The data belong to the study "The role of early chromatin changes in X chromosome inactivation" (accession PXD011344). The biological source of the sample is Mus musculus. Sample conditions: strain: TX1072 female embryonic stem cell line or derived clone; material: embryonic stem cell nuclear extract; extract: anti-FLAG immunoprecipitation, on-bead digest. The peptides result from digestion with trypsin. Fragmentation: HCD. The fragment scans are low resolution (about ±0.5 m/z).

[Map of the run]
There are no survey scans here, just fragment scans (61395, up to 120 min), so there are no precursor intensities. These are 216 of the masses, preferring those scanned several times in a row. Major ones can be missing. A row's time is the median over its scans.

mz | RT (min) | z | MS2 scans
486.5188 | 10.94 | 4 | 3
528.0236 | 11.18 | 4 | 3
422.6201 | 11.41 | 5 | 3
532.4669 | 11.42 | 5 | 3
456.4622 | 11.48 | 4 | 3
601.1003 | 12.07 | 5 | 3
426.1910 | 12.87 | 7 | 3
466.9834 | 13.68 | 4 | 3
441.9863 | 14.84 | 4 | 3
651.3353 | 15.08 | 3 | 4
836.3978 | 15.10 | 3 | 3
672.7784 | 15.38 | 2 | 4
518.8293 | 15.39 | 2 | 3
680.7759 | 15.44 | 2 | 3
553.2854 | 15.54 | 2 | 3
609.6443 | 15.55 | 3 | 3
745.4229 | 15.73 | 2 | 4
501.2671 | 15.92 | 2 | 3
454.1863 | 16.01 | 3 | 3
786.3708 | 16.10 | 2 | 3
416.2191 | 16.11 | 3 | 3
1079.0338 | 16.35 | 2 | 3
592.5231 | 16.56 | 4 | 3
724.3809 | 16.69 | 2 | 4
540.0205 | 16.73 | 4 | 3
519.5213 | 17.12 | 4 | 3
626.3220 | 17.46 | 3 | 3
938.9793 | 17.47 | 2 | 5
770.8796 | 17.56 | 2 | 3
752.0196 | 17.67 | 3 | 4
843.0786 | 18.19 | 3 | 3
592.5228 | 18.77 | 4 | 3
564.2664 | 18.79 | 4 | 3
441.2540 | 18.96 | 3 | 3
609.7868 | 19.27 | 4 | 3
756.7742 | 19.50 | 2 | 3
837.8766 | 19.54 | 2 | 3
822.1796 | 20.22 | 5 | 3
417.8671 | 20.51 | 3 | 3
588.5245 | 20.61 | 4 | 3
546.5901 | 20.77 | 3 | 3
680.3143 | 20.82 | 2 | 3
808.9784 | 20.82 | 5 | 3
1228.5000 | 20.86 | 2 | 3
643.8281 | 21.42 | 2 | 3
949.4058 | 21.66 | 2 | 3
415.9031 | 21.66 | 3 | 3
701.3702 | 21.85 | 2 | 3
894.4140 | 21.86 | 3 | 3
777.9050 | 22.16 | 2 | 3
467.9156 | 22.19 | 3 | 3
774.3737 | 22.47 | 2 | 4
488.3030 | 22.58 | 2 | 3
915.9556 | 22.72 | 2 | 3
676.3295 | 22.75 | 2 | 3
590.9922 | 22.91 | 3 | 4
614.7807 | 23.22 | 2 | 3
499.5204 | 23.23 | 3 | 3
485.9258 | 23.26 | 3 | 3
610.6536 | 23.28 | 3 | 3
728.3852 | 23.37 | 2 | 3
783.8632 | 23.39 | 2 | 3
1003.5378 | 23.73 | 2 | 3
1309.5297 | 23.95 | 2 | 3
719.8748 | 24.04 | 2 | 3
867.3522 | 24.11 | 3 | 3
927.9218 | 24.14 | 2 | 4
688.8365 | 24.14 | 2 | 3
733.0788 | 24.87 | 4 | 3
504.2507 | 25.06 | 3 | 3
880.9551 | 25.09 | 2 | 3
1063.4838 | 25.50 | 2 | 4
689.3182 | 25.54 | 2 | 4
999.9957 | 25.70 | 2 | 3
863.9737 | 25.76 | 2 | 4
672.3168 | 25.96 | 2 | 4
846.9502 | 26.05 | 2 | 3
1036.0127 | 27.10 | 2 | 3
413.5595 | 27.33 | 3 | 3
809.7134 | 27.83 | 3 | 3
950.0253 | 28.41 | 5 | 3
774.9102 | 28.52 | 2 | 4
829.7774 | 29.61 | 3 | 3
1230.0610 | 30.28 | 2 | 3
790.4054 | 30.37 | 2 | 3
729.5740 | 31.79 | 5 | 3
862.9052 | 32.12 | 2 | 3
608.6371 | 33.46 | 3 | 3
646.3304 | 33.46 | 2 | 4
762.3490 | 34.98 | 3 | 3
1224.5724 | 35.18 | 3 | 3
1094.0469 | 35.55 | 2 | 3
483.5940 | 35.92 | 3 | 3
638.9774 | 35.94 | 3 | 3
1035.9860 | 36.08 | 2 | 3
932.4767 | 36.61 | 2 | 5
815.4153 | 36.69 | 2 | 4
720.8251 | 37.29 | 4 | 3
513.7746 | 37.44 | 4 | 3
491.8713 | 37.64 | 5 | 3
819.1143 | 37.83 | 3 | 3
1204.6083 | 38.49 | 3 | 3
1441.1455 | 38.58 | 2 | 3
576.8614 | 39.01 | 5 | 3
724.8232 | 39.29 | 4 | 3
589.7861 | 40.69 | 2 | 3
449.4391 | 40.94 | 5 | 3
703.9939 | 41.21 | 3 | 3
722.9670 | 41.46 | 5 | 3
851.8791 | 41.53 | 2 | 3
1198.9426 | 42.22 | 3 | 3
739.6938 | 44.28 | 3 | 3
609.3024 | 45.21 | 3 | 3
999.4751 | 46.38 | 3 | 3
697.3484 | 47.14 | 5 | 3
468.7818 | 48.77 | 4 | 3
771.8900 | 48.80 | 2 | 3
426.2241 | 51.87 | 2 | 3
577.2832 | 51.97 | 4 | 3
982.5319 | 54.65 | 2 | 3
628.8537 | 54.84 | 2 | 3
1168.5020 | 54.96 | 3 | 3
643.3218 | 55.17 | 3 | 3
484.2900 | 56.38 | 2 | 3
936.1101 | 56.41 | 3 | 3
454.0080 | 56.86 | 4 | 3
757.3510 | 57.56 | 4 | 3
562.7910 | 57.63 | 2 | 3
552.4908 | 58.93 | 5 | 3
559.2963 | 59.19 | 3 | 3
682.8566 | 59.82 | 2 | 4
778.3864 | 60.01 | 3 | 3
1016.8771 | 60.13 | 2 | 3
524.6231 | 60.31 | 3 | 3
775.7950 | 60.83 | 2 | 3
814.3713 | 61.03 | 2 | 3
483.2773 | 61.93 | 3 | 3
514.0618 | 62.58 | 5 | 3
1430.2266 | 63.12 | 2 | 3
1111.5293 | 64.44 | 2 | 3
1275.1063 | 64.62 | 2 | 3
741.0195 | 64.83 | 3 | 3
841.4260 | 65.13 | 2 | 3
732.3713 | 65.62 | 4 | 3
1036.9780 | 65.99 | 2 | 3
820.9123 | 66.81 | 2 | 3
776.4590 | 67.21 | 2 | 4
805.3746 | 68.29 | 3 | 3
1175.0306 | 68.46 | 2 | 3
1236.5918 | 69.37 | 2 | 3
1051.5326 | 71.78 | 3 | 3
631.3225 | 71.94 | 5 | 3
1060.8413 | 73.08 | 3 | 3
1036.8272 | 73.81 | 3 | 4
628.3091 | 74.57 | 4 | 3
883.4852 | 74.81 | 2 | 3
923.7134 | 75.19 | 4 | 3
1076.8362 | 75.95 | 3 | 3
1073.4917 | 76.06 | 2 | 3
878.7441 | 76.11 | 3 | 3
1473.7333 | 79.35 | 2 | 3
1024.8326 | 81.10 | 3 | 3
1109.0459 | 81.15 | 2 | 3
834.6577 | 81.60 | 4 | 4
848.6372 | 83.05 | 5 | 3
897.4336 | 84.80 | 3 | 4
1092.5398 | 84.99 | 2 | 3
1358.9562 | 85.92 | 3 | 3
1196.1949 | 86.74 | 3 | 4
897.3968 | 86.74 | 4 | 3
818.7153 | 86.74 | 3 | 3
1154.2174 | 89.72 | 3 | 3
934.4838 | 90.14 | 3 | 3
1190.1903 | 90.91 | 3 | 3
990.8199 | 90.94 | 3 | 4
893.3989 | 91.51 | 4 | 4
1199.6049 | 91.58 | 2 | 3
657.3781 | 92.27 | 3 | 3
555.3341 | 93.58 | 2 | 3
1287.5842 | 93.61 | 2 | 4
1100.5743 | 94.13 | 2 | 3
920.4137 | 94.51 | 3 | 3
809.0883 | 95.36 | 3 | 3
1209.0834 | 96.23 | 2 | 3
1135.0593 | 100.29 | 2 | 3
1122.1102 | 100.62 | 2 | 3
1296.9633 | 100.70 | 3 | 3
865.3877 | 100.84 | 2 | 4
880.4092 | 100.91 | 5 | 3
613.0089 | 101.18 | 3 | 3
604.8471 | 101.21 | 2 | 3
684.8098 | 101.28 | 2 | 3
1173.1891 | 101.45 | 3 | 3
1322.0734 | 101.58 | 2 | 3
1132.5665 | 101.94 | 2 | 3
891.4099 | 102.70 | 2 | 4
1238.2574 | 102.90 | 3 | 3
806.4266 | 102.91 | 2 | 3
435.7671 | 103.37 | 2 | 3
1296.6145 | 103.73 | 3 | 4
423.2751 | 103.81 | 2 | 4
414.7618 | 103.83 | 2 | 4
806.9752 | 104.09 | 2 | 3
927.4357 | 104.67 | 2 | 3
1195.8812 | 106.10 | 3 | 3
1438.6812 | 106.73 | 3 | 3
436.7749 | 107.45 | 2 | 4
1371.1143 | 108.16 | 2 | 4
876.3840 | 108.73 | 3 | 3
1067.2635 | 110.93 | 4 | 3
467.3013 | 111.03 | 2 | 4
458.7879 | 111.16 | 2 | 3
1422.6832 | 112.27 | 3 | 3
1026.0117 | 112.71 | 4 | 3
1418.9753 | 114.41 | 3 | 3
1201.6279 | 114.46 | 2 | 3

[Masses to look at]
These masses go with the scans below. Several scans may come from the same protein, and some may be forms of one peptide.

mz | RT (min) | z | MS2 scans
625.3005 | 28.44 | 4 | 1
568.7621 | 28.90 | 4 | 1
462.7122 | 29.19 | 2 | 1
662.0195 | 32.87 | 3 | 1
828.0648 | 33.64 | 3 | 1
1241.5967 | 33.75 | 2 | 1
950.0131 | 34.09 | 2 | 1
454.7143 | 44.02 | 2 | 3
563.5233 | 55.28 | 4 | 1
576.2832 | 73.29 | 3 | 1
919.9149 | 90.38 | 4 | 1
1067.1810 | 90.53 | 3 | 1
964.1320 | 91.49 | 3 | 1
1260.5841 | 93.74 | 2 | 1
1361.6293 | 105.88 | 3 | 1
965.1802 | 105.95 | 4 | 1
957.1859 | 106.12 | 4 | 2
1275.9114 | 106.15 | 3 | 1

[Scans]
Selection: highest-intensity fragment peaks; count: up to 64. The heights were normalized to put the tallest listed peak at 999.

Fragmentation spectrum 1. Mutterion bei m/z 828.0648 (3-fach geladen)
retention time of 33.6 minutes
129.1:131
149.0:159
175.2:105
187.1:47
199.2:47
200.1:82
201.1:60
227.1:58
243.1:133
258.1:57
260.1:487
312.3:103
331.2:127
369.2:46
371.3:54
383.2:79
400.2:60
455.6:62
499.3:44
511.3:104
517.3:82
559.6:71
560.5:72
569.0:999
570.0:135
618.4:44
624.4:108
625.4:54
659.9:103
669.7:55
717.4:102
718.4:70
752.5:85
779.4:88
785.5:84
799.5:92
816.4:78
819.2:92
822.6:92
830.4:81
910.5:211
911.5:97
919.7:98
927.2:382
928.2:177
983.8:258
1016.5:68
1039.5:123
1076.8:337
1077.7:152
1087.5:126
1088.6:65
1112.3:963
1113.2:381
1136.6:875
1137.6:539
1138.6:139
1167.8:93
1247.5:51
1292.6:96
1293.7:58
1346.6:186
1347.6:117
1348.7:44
Marked peaks:
175.2 y1 +R
312.3 y2 +H
383.2 y3 +A
511.3 y4 +Q
624.4 y5 +L
752.5 y6 +Q
910.5 y8 +GT
1039.5 y9 +E
1136.6 y10 +P
569.0 y10++
1292.6 y12 +GV
927.2 y17++
983.8 y18++ +I
1076.8 y20++ +GE
1112.3 y21++ +A
260.1 b2 +MQ
331.2 b3 +A
517.3 b5 +GE
816.4 b8 +IGE
1247.5 b12
1346.6 b13 +V
243.1 b2-NH3
371.3 b4-NH3
499.3 b5-H2O
625.4 y5 iso1
911.5 y8 iso1
1137.6 y10 iso1
1293.7 y12 iso1
1347.6 b13 iso1
Candidates:
1. MQAGEIGEMKDGVPEGTQLQAHR 0.99

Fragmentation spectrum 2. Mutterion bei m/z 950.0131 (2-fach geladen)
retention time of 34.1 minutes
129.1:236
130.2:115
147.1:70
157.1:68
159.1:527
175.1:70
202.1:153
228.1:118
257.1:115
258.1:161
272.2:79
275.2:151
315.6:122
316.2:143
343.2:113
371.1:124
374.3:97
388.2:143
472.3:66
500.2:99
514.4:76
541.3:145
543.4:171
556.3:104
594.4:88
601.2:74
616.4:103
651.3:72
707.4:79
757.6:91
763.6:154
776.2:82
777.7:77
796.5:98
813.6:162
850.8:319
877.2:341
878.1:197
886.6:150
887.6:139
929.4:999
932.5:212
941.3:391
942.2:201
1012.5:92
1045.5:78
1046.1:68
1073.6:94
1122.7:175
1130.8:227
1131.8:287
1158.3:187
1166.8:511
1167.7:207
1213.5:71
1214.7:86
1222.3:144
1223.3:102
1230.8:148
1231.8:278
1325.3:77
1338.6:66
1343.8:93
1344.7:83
Marked peaks:
147.1 y1 +K
275.2 y2 +Q
374.3 y3 +V
616.4 y5 +IE
1214.7 y10
1343.8 y11 +E
757.6 y13++ +GI
850.8 y15++ +GE
257.1 b3 +AKG
556.3 b6 +EGI
1012.5 b10
763.6 b14++
877.2 b16++ +VQ
129.1 y1-H2O
258.1 y2-NH3
941.3 precursor-H2O++
1344.7 y11 iso1
Candidates:
1. AKGEGIEVLDRDIEVQK 0.99

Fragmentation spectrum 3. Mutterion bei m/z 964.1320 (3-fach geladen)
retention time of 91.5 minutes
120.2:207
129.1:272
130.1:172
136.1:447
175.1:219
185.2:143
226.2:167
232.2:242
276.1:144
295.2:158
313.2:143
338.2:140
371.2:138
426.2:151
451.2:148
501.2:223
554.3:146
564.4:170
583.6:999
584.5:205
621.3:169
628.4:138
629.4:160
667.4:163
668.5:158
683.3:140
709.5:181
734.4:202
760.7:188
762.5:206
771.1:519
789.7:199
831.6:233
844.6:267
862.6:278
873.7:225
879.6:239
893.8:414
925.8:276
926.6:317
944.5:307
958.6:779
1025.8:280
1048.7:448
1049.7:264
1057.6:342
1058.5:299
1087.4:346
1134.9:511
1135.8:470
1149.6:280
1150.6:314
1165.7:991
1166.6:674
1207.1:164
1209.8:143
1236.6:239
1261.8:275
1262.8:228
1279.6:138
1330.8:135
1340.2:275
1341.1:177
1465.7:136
Marked peaks:
175.1 y1 +R
501.2 y4 +PND
629.4 y5 +Q
1149.6 y9
1236.6 y10 +S
760.7 y12++ +PW
451.2 b8++
734.4 b14++
1057.6 b19++
683.3 b6-NH3
1150.6 b11-H2O
1048.7 b19-H2O++
120.2 F immonium
136.1 Y immonium
Candidates:
1. KECELPNSVPACVPWSPYLFQPNDR picked at isotope +1 0.65

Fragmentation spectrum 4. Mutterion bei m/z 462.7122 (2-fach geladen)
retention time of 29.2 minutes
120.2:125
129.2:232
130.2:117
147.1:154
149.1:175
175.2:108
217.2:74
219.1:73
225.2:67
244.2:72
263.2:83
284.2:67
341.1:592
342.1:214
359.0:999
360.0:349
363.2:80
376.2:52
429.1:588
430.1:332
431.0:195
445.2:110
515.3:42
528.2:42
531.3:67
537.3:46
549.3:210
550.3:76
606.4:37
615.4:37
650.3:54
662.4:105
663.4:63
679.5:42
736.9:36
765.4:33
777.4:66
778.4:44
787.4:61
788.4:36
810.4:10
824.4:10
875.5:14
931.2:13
Marked peaks:
147.1 y1 +K
363.2 y3 +CL
549.3 y5 +GE
662.4 y6 +L
777.4 y7 +D
263.2 b2 +M(+15.99)D
376.2 b3 +L
778.4 b7
129.2 y1-H2O
531.3 y5-H2O
550.3 y5 iso1
Candidates:
1. M(+15.99)DLGECLK 0.90

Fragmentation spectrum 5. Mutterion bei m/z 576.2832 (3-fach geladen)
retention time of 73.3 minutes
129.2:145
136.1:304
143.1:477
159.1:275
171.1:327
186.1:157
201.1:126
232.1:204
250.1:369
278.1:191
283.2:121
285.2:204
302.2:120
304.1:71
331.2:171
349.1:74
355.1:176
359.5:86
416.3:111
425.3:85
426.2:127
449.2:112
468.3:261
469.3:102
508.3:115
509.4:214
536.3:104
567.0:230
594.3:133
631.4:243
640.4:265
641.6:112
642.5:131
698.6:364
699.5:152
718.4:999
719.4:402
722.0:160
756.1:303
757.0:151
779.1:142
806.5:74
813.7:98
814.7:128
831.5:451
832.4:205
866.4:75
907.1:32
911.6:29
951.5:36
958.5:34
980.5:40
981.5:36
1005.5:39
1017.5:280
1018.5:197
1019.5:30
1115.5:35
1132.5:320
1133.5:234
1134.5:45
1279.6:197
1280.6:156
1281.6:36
Marked peaks:
232.1 y2 +GR
331.2 y3 +V
468.3 y4 +H
631.4 y5 +Y
718.4 y6 +S
831.5 y7 +I
416.3 y7++
278.1 y7+++
1017.5 y8 +W
509.4 y8++
1132.5 y9 +D
567.0 y9++
1279.6 y10 +F
640.4 y10++
722.0 y11++ +Y
779.1 y12++ +N
814.7 y13++ +A
171.1 b2 +VA
285.2 b3 +N
698.6 b11++
1115.5 y9-NH3
143.1 a2
136.1 Y immonium
159.1 W immonium
469.3 y4 iso1
719.4 y6 iso1
832.4 y7 iso1
1018.5 y8 iso1
1133.5 y9 iso1
1280.6 y10 iso1
Candidates:
1. VANYFDWISYHVGR 0.99

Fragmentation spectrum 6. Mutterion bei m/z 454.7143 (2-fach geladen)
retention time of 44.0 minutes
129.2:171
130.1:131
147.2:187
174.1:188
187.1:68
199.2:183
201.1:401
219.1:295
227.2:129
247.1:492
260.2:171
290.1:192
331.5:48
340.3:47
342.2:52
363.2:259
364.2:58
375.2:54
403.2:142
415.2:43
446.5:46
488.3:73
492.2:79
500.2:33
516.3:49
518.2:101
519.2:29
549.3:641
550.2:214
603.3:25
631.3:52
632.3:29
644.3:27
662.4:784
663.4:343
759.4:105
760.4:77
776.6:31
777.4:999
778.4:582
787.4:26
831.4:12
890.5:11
Against scan 4, the neutral mass is about 16.00 Da lighter. The peaks in common include scan 4's y1, y3, y5, y6 and y7. Moved by the same mass: scan 4's b2 to 247.1.
Marked peaks:
147.2 y1 +K
260.2 y2 +L
363.2 y3 +C
492.2 y4 +E
549.3 y5 +G
662.4 y6 +L
777.4 y7 +D
247.1 b2 +MD
129.2 y1-H2O
644.3 y6-H2O
759.4 y7-H2O
342.2 b3-H2O
631.3 b6-H2O
219.1 a2
518.2 a5
364.2 y3 iso1
550.2 y5 iso1
663.4 y6 iso1
778.4 y7 iso1
Candidates:
1. MDLGECLK 0.99

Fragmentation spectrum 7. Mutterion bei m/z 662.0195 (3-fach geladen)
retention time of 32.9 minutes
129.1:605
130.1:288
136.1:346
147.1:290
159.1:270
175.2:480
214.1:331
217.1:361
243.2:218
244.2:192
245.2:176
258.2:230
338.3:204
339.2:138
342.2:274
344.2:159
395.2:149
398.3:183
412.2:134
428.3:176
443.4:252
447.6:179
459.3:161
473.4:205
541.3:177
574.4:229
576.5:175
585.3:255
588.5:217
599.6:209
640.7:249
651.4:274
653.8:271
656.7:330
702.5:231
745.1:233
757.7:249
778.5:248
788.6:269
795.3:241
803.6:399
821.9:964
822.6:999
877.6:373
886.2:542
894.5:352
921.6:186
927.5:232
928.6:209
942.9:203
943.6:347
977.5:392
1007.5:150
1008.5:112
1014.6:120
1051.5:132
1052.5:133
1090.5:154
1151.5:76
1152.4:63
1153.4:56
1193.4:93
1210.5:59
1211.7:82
Marked peaks:
147.1 y1 +K
459.3 y4 +ALQ
574.4 y5 +D
702.5 y6 +Q
803.6 y7 +T
977.5 y9 +SS
1090.5 y10 +L
821.9 y15++
886.2 y16++ +Q
214.1 b2 +VN
342.2 b3 +Q
412.2 b7++
894.5 b8 +A
1007.5 b9 +L
129.1 y1-H2O
258.2 y2-NH3
1008.5 b9 iso1
Candidates:
1. VNQPDRIALSSTQDALQK 0.99

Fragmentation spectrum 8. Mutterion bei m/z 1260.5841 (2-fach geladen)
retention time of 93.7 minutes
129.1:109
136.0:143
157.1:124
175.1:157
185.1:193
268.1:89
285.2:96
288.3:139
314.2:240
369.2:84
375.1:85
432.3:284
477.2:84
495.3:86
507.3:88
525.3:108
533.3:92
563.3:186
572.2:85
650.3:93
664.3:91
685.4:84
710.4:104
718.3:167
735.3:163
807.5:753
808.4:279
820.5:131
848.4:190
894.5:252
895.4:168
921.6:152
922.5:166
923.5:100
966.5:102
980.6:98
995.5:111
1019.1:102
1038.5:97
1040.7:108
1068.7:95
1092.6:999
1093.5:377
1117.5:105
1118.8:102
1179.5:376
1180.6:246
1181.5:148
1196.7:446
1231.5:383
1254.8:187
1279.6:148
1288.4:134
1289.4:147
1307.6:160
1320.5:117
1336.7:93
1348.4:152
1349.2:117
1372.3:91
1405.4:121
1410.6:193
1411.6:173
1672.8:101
Marked peaks:
175.1 y1 +R
288.3 y2 +L
375.1 y3 +S
432.3 y4 +G
563.3 y5 +M
710.4 y6 +F
807.5 y7 +P
894.5 y8 +S
1092.6 y10 +PT
1179.5 y11 +S
1307.6 y12 +Q
1672.8 y15 +FDC
185.1 b2 +AL
314.2 b3 +E
477.2 b4 +Y
735.3 b7 +SNG
848.4 b8 +I
718.3 b7-NH3
650.3 a6
820.5 a8
157.1 a2 or y1-H2O
995.5 y9 or b9
1410.6 y13 or b13-H2O
136.0 Y immonium
808.4 y7 iso1
895.4 y8 iso1
1093.5 y10 iso1
1180.6 y11 iso1
Candidates:
1. ALEYSNGIFDCQSPTSPFMGSLR 0.99

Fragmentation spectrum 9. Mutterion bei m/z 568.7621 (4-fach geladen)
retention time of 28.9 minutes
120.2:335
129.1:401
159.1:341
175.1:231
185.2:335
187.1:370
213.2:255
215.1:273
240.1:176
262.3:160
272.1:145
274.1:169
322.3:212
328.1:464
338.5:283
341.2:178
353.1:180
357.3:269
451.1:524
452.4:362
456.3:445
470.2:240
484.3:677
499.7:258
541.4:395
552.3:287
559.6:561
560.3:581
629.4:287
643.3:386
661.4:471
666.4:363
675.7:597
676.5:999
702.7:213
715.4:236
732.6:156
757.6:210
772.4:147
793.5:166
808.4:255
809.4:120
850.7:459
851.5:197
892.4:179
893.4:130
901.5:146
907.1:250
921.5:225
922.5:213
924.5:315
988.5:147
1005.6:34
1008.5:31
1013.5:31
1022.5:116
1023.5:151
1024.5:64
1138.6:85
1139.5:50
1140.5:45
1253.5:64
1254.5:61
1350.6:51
Marked peaks:
175.1 y1 +R
676.5 y5
892.4 y7 +SE
1023.5 y8 +M
1138.6 y9 +D
1253.5 y10 +D
1350.6 y11 +P
675.7 y11++
451.1 y11+++
560.3 b5
661.4 b6 +T
808.4 b7 +F
1005.6 y8-H2O
643.3 b6-H2O
129.1 a1
120.2 F immonium
809.4 b7 iso1
893.4 y7 iso1
1024.5 y8 iso1
1139.5 y9 iso1
1254.5 y10 iso1
Candidates:
1. RSQSTTFNPDDMSEPEFKR 0.99

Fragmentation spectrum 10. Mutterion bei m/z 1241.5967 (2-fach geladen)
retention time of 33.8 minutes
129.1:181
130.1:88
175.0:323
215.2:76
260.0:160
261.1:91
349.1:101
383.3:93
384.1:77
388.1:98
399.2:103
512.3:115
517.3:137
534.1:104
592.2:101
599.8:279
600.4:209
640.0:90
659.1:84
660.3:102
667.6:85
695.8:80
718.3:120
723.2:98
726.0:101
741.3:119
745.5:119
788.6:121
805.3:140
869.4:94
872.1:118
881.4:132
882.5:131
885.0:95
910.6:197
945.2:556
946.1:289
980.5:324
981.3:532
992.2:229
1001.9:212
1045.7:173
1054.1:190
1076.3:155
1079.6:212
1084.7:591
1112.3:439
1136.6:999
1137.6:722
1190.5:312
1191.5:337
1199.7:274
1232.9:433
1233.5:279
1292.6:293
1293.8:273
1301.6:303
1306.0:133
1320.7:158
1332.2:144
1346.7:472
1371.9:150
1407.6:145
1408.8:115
Same neutral mass as scan 1, at another charge and at about the same time. The peaks in common include scan 1's b5, b13, y1, y3, y8, y10, y12 and y21++.
Marked peaks:
175.0 y1 +R
383.3 y3 +AH
910.6 y8
1136.6 y10 +PE
1292.6 y12 +GV
1407.6 y13 +D
1112.3 y21++
260.0 b2 +MQ
388.1 b4 +AG
517.3 b5 +E
1190.5 b11
1346.7 b13 +GV
1232.9 precursor-H2O++
1137.6 y10 iso1
1408.8 y13 iso1
Candidates:
1. MQAGEIGEMKDGVPEGTQLQAHR 0.90

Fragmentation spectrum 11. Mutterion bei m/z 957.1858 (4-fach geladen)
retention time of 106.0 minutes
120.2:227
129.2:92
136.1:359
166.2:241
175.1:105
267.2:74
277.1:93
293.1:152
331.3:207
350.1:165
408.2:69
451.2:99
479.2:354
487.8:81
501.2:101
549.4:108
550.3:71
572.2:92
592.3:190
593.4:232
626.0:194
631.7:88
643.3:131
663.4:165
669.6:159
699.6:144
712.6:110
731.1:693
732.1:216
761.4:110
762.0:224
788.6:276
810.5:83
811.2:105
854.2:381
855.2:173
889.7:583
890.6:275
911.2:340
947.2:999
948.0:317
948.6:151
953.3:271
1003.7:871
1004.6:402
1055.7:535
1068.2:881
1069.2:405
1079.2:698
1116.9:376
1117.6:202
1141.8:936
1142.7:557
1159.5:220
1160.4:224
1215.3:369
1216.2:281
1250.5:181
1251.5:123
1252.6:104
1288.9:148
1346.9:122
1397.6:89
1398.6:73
Marked peaks:
175.1 y1 +R
331.3 y2 +R
166.2 y2++
549.4 y4 +CD
731.1 y12++
788.6 y13++ +D
854.2 y14++ +M
889.7 y15++ +A
947.2 y16++ +D
631.7 y16+++
1003.7 y17++ +L
669.6 y17+++
1068.2 y18++ +E
712.6 y18+++
1141.8 y19++ +F
761.4 y19+++
1215.3 y20++ +F
810.5 y20+++
1288.9 y21++ +F
1079.2 y27+++
1116.9 y28+++ +I
350.1 b3 +ADY
479.2 b4 +E
592.3 b5 +I
663.4 b6 +A
1250.5 b11
1397.6 b12 +F
699.6 b12++
911.2 b15++ +FFE
451.2 a4
120.2 F immonium
136.1 Y immonium
1251.5 b11 iso1
1398.6 b12 iso1
Candidates:
1. ADYEIASKEQDFFFELDAMDHLQSFIADCDRR 0.99

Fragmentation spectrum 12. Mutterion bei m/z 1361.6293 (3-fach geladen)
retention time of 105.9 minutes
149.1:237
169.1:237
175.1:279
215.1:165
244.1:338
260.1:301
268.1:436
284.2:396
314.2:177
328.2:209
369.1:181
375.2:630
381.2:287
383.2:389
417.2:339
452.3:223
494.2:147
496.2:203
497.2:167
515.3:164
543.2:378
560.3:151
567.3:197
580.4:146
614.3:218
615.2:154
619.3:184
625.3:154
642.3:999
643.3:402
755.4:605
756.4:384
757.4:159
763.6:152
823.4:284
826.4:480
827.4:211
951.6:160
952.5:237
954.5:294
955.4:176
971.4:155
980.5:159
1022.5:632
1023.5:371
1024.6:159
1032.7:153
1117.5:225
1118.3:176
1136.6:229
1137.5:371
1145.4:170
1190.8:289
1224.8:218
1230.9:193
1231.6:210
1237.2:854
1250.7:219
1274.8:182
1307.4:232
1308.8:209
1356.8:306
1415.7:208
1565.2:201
Marked peaks:
175.1 y1 +R
417.2 y3 +LE
619.3 y5 +SD
823.4 y7 +GF
951.6 y8 +Q
1022.5 y9 +A
1137.5 y10 +D
1250.7 y11 +L
1190.8 y22++
1565.2 y29++
260.1 b2 +MQ
375.2 b3 +D
543.2 b5 +PA
642.3 b6 +V
755.4 b7 +L
826.4 b8 +A
954.5 b9 +Q
625.3 b6-NH3
614.3 a6
515.3 y4-NH3 or a5
643.3 b6 iso1
756.4 b7 iso1
827.4 b8 iso1
955.4 b9 iso1
1023.5 y9 iso1
Candidates:
1. MQDPAVLAQGQDSECEGLFHSSSISTLLDAQGFSDLER picked at isotope +1 0.60
2. MQDPAVLAQGQ(+0.98)DSECEGLFHSSSISTLLDAQGFSDLER 0.10

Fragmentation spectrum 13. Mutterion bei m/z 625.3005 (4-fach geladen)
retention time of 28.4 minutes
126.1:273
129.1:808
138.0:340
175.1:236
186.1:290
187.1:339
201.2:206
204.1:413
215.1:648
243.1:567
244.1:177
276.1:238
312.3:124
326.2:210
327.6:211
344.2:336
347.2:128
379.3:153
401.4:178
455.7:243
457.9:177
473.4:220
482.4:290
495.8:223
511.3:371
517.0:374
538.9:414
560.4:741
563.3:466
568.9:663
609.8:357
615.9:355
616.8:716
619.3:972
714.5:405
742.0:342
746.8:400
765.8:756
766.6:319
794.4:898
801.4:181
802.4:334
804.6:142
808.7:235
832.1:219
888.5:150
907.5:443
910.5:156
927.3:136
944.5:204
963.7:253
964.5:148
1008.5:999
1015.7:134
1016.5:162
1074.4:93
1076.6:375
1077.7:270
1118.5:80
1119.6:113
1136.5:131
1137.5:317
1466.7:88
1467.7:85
Against scan 10, the neutral mass is about 15.99 Da heavier. The peaks in common include that scan's y1, y8 and y10. Shifted by that mass: scan 10's b2 to 276.1.
Marked peaks:
175.1 y1 +R
312.3 y2 +H
511.3 y4 +QA
910.5 y8
455.7 y8++
1136.5 y10 +PE
568.9 y10++
927.3 y17++
1076.6 y20++ +GEI
742.0 y21+++ +A
276.1 b2 +M(+15.99)Q
347.2 b3 +A
832.1 b8
482.4 b9++ +M
1118.5 y10-H2O
1119.6 y10-NH3
1074.4 b10-NH3
Candidates:
1. M(+15.99)QAGEIGEMKDGVPEGTQLQAHR 0.85
2. MQAGEIGEM(+15.99)KDGVPEGTQLQAHR 0.05

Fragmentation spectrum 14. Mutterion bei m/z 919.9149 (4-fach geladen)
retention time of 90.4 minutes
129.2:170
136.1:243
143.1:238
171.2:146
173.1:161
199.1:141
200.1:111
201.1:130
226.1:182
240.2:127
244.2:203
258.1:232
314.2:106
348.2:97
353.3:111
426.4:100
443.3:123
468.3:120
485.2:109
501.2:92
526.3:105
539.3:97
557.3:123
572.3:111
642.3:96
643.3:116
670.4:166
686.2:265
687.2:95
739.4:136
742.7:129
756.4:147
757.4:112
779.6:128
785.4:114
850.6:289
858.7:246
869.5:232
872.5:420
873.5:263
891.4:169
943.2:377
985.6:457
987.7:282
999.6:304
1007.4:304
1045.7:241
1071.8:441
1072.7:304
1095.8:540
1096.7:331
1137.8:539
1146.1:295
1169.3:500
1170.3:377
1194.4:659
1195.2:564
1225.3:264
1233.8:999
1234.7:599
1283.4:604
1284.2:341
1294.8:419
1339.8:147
Marked peaks:
526.3 y4
891.4 y7 +LHD
858.7 y14++
987.7 y16++ +EE
1095.8 y18++ +TD
1169.3 y19++ +F
1233.8 y20++ +E
1283.4 y21++ +V
1339.8 y22++ +L
244.2 b2 +EN
557.3 b5 +PSE
686.2 b6 +E
999.6 b9 +AQN
129.2 y1-H2O
226.1 b2-H2O
539.3 b5-H2O
739.4 b7-H2O
136.1 Y immonium
687.2 b6 iso1
Candidates:
1. ENPSEEAQNLVEFTDEEGYGRYLDLHDCYLK 0.90

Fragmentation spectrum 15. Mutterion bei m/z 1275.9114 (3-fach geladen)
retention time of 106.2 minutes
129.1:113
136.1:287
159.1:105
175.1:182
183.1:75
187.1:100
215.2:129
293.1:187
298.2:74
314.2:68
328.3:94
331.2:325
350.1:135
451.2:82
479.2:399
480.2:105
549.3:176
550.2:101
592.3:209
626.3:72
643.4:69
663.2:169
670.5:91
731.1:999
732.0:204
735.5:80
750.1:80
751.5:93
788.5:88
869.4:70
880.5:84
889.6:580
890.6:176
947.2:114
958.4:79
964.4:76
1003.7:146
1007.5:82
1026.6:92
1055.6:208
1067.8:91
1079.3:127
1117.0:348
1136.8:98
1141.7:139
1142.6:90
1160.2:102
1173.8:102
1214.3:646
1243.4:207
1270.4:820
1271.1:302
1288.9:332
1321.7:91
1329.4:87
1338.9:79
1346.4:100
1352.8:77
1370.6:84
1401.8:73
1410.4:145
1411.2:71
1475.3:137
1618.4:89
The same neutral mass as scan 11, at another charge and at about the same time. Recurring here: scan 11's y12++, y13++, y15++, y16++, y17++, y18++, y19++ and y21++.
Marked peaks:
175.1 y1 +R
331.2 y2 +R
549.3 y4 +CD
731.1 y12++
788.5 y13++ +D
889.6 y15++ +AM
947.2 y16++ +D
1003.7 y17++ +L
1067.8 y18++ +E
1141.7 y19++ +F
1288.9 y21++ +FF
1346.4 y22++ +D
1410.4 y23++ +Q
1214.3 y30+++
187.1 b2 +AD
350.1 b3 +Y
479.2 b4 +E
592.3 b5 +I
663.2 b6 +A
1007.5 b9 +SKE
314.2 y2-NH3
958.4 b16-H2O++
159.1 a2
451.2 a4
136.1 Y immonium
480.2 b4 iso1
Candidates:
1. ADYEIASKEQDFFFELDAMDHLQSFIADCDRR 0.99

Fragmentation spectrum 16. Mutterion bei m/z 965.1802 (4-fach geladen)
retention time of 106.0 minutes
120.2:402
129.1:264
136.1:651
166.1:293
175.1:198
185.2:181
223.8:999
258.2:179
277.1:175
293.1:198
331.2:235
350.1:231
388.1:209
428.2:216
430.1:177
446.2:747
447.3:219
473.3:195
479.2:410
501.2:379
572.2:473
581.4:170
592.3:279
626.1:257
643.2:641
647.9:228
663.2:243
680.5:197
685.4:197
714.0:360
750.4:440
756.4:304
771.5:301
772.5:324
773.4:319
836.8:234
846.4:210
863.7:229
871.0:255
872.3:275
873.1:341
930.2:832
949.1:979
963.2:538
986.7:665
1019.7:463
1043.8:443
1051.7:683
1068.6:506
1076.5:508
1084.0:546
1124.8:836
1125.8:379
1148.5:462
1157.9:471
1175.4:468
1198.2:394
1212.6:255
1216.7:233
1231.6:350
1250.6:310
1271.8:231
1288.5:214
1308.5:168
Relative to scan 11, the neutral mass is about 31.98 Da heavier. The peaks in common include that scan's b3, b4, b5, b6, b11, y1, y2 and y2++. Moved by the same mass, divided by the ion's charge: scan 11's y4 to 581.4, y16++ to 963.2, y17++ to 1019.7, y18++ to 1084.0, y19++ to 1157.9.
Marked peaks:
175.1 y1 +R
331.2 y2 +R
166.1 y2++
446.2 y3 +D
223.8 y3++
581.4 y4 +C(+31.99)
963.2 y16++
1019.7 y17++ +L
1084.0 y18++ +E
1157.9 y19++ +F
350.1 b3 +ADY
479.2 b4 +E
592.3 b5 +I
663.2 b6 +A
750.4 b7 +S
1250.6 b11
626.1 b11++
846.4 b14++ +FFF
1308.5 b22++
873.1 b22+++
428.2 y3-H2O
120.2 F immonium
136.1 Y immonium
447.3 y3 iso1
Candidates:
1. ADYEIASKEQDFFFELDAMDHLQSFIADC(+31.99)DRR 0.75
2. ADYEIASKEQDFFFELDAM(+31.99)DHLQSFIADCDRR 0.10

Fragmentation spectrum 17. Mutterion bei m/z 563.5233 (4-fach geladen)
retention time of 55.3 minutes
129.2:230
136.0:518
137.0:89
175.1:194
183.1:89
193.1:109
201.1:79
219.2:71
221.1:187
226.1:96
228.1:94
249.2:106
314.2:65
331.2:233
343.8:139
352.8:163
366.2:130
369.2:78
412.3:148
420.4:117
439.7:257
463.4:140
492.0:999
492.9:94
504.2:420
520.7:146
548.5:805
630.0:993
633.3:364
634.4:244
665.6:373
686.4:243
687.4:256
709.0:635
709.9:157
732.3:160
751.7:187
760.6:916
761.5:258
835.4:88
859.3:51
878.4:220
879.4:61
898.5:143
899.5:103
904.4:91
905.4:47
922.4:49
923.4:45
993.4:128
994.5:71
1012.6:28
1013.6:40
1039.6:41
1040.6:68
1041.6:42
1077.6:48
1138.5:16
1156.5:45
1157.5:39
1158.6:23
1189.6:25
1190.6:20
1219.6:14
Marked peaks:
175.1 y1 +R
331.2 y2 +R
463.4 y7++
492.0 y8++ +G
548.5 y9++ +L
366.2 y9+++
630.0 y10++ +Y
420.4 y10+++
665.6 y11++ +A
709.0 y12++ +S
760.6 y13++ +C
369.2 b3 +LRV
504.2 b4 +C(+31.99)
633.3 b5 +E
732.3 b6 +V
835.4 b7 +C
922.4 b8 +S
993.4 b9 +A
1156.5 b10 +Y
314.2 y2-NH3
1077.6 y9-H2O
904.4 b8-H2O
1138.5 b10-H2O
136.0 Y immonium
994.5 b9 iso1
1157.5 b10 iso1
Candidates:
1. LRVC(+31.99)EVCSAYLGLHDNDRR 0.85

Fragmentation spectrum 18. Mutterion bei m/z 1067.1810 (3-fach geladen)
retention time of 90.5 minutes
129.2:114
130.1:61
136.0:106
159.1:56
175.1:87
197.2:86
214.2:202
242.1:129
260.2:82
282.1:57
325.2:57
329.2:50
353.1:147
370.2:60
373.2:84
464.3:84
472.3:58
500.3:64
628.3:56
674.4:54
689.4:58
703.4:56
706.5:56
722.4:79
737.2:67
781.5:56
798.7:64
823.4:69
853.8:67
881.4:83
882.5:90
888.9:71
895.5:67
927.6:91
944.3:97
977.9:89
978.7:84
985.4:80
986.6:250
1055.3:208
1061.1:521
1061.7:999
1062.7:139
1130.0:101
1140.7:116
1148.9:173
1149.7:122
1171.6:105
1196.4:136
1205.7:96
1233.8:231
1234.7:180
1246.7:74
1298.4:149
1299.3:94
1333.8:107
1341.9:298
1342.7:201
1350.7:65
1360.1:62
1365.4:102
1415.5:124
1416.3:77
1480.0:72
Marked peaks:
175.1 y1 +R
159.1 y3++ +AA
464.3 y4 +F
985.4 y8
927.6 y15++
977.9 y16++ +T
1148.9 y19++ +N(+0.98)NL
1205.7 y20++ +I
823.4 y21+++ +G
1415.5 y24++ +FSE
944.3 y24+++
1480.0 y26++ +GA
242.1 b2 +QI
370.2 b4 +GA
689.4 y6-H2O
282.1 b3-NH3
353.1 b4-NH3
500.3 b5-NH3
214.2 a2
1061.1 precursor-H2O+++
Candidates:
1. QIGAFSEGIN(+0.98)NLTHMLKEDDMFKDFAAR 0.40
2. QIGAFSEGINN(+0.98)LTHMLKEDDMFKDFAAR 0.35
3. QIGAFSEGINNLTHMLKEDDMFKDFAAR picked at isotope +1 0.10

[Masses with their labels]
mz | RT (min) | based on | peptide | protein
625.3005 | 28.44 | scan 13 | M(+15.99)QAGEIGEMKDGVPEGTQLQAHR (site uncertain) | Ybx3
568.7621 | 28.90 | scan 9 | RSQSTTFNPDDMSEPEFKR | Ppfibp1
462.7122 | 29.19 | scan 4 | M(+15.99)DLGECLK | Luc7l2
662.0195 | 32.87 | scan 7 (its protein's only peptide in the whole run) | VNQPDRIALSSTQDALQK | Morc1 (rests on one peptide)
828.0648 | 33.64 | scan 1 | MQAGEIGEMKDGVPEGTQLQAHR | Ybx3
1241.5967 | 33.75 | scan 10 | MQAGEIGEMKDGVPEGTQLQAHR | Ybx3
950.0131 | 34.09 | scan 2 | AKGEGIEVLDRDIEVQK | Ppfibp1
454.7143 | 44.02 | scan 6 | MDLGECLK | Luc7l2
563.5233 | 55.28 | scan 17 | LRVC(+31.99)EVCSAYLGLHDNDRR | Luc7l2 (or a close relative)
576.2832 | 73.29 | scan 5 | VANYFDWISYHVGR | Cfi
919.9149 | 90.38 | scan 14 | ENPSEEAQNLVEFTDEEGYGRYLDLHDCYLK | Sf3a3
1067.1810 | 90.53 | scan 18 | QIGAFSEGIN(+0.98)NLTHMLKEDDMFKDFAAR (modification uncertain) | Ppfibp1
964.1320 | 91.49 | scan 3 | KECELPNSVPACVPWSPYLFQPNDR picked at isotope +1 (uncertain) | Cfi, if the peptide is right
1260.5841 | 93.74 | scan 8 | ALEYSNGIFDCQSPTSPFMGSLR | Ppfibp1
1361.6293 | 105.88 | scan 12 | MQDPAVLAQGQDSECEGLFHSSSISTLLDAQGFSDLER picked at isotope +1 (uncertain) | Ppfibp1, if the peptide is right
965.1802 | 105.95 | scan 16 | ADYEIASKEQDFFFELDAMDHLQSFIADC(+31.99)DRR (uncertain) | Luc7l2, if the peptide is right
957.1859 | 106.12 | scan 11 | ADYEIASKEQDFFFELDAMDHLQSFIADCDRR | Luc7l2
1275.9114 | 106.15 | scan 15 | ADYEIASKEQDFFFELDAMDHLQSFIADCDRR | Luc7l2

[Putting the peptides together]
- Scans 2, 8, 9 and 18: 4 peptides of Liprin-beta-1 (Ppfibp1, Q8C8U0). These scans cover residues 25-47, 260-276, 557-575 and 929-956 of its 969 residues. Scan 12 may belong here too.
- Scans 4, 6, 11, 15 and 17: 3 peptides of Putative RNA-binding protein Luc7-like 2 (Luc7l2, Q7TNC4). These scans cover residues 54-61, 69-100 and 187-205 of its 392 residues. 1 of the peptides could also come from a close relative. Scan 16 may belong here too.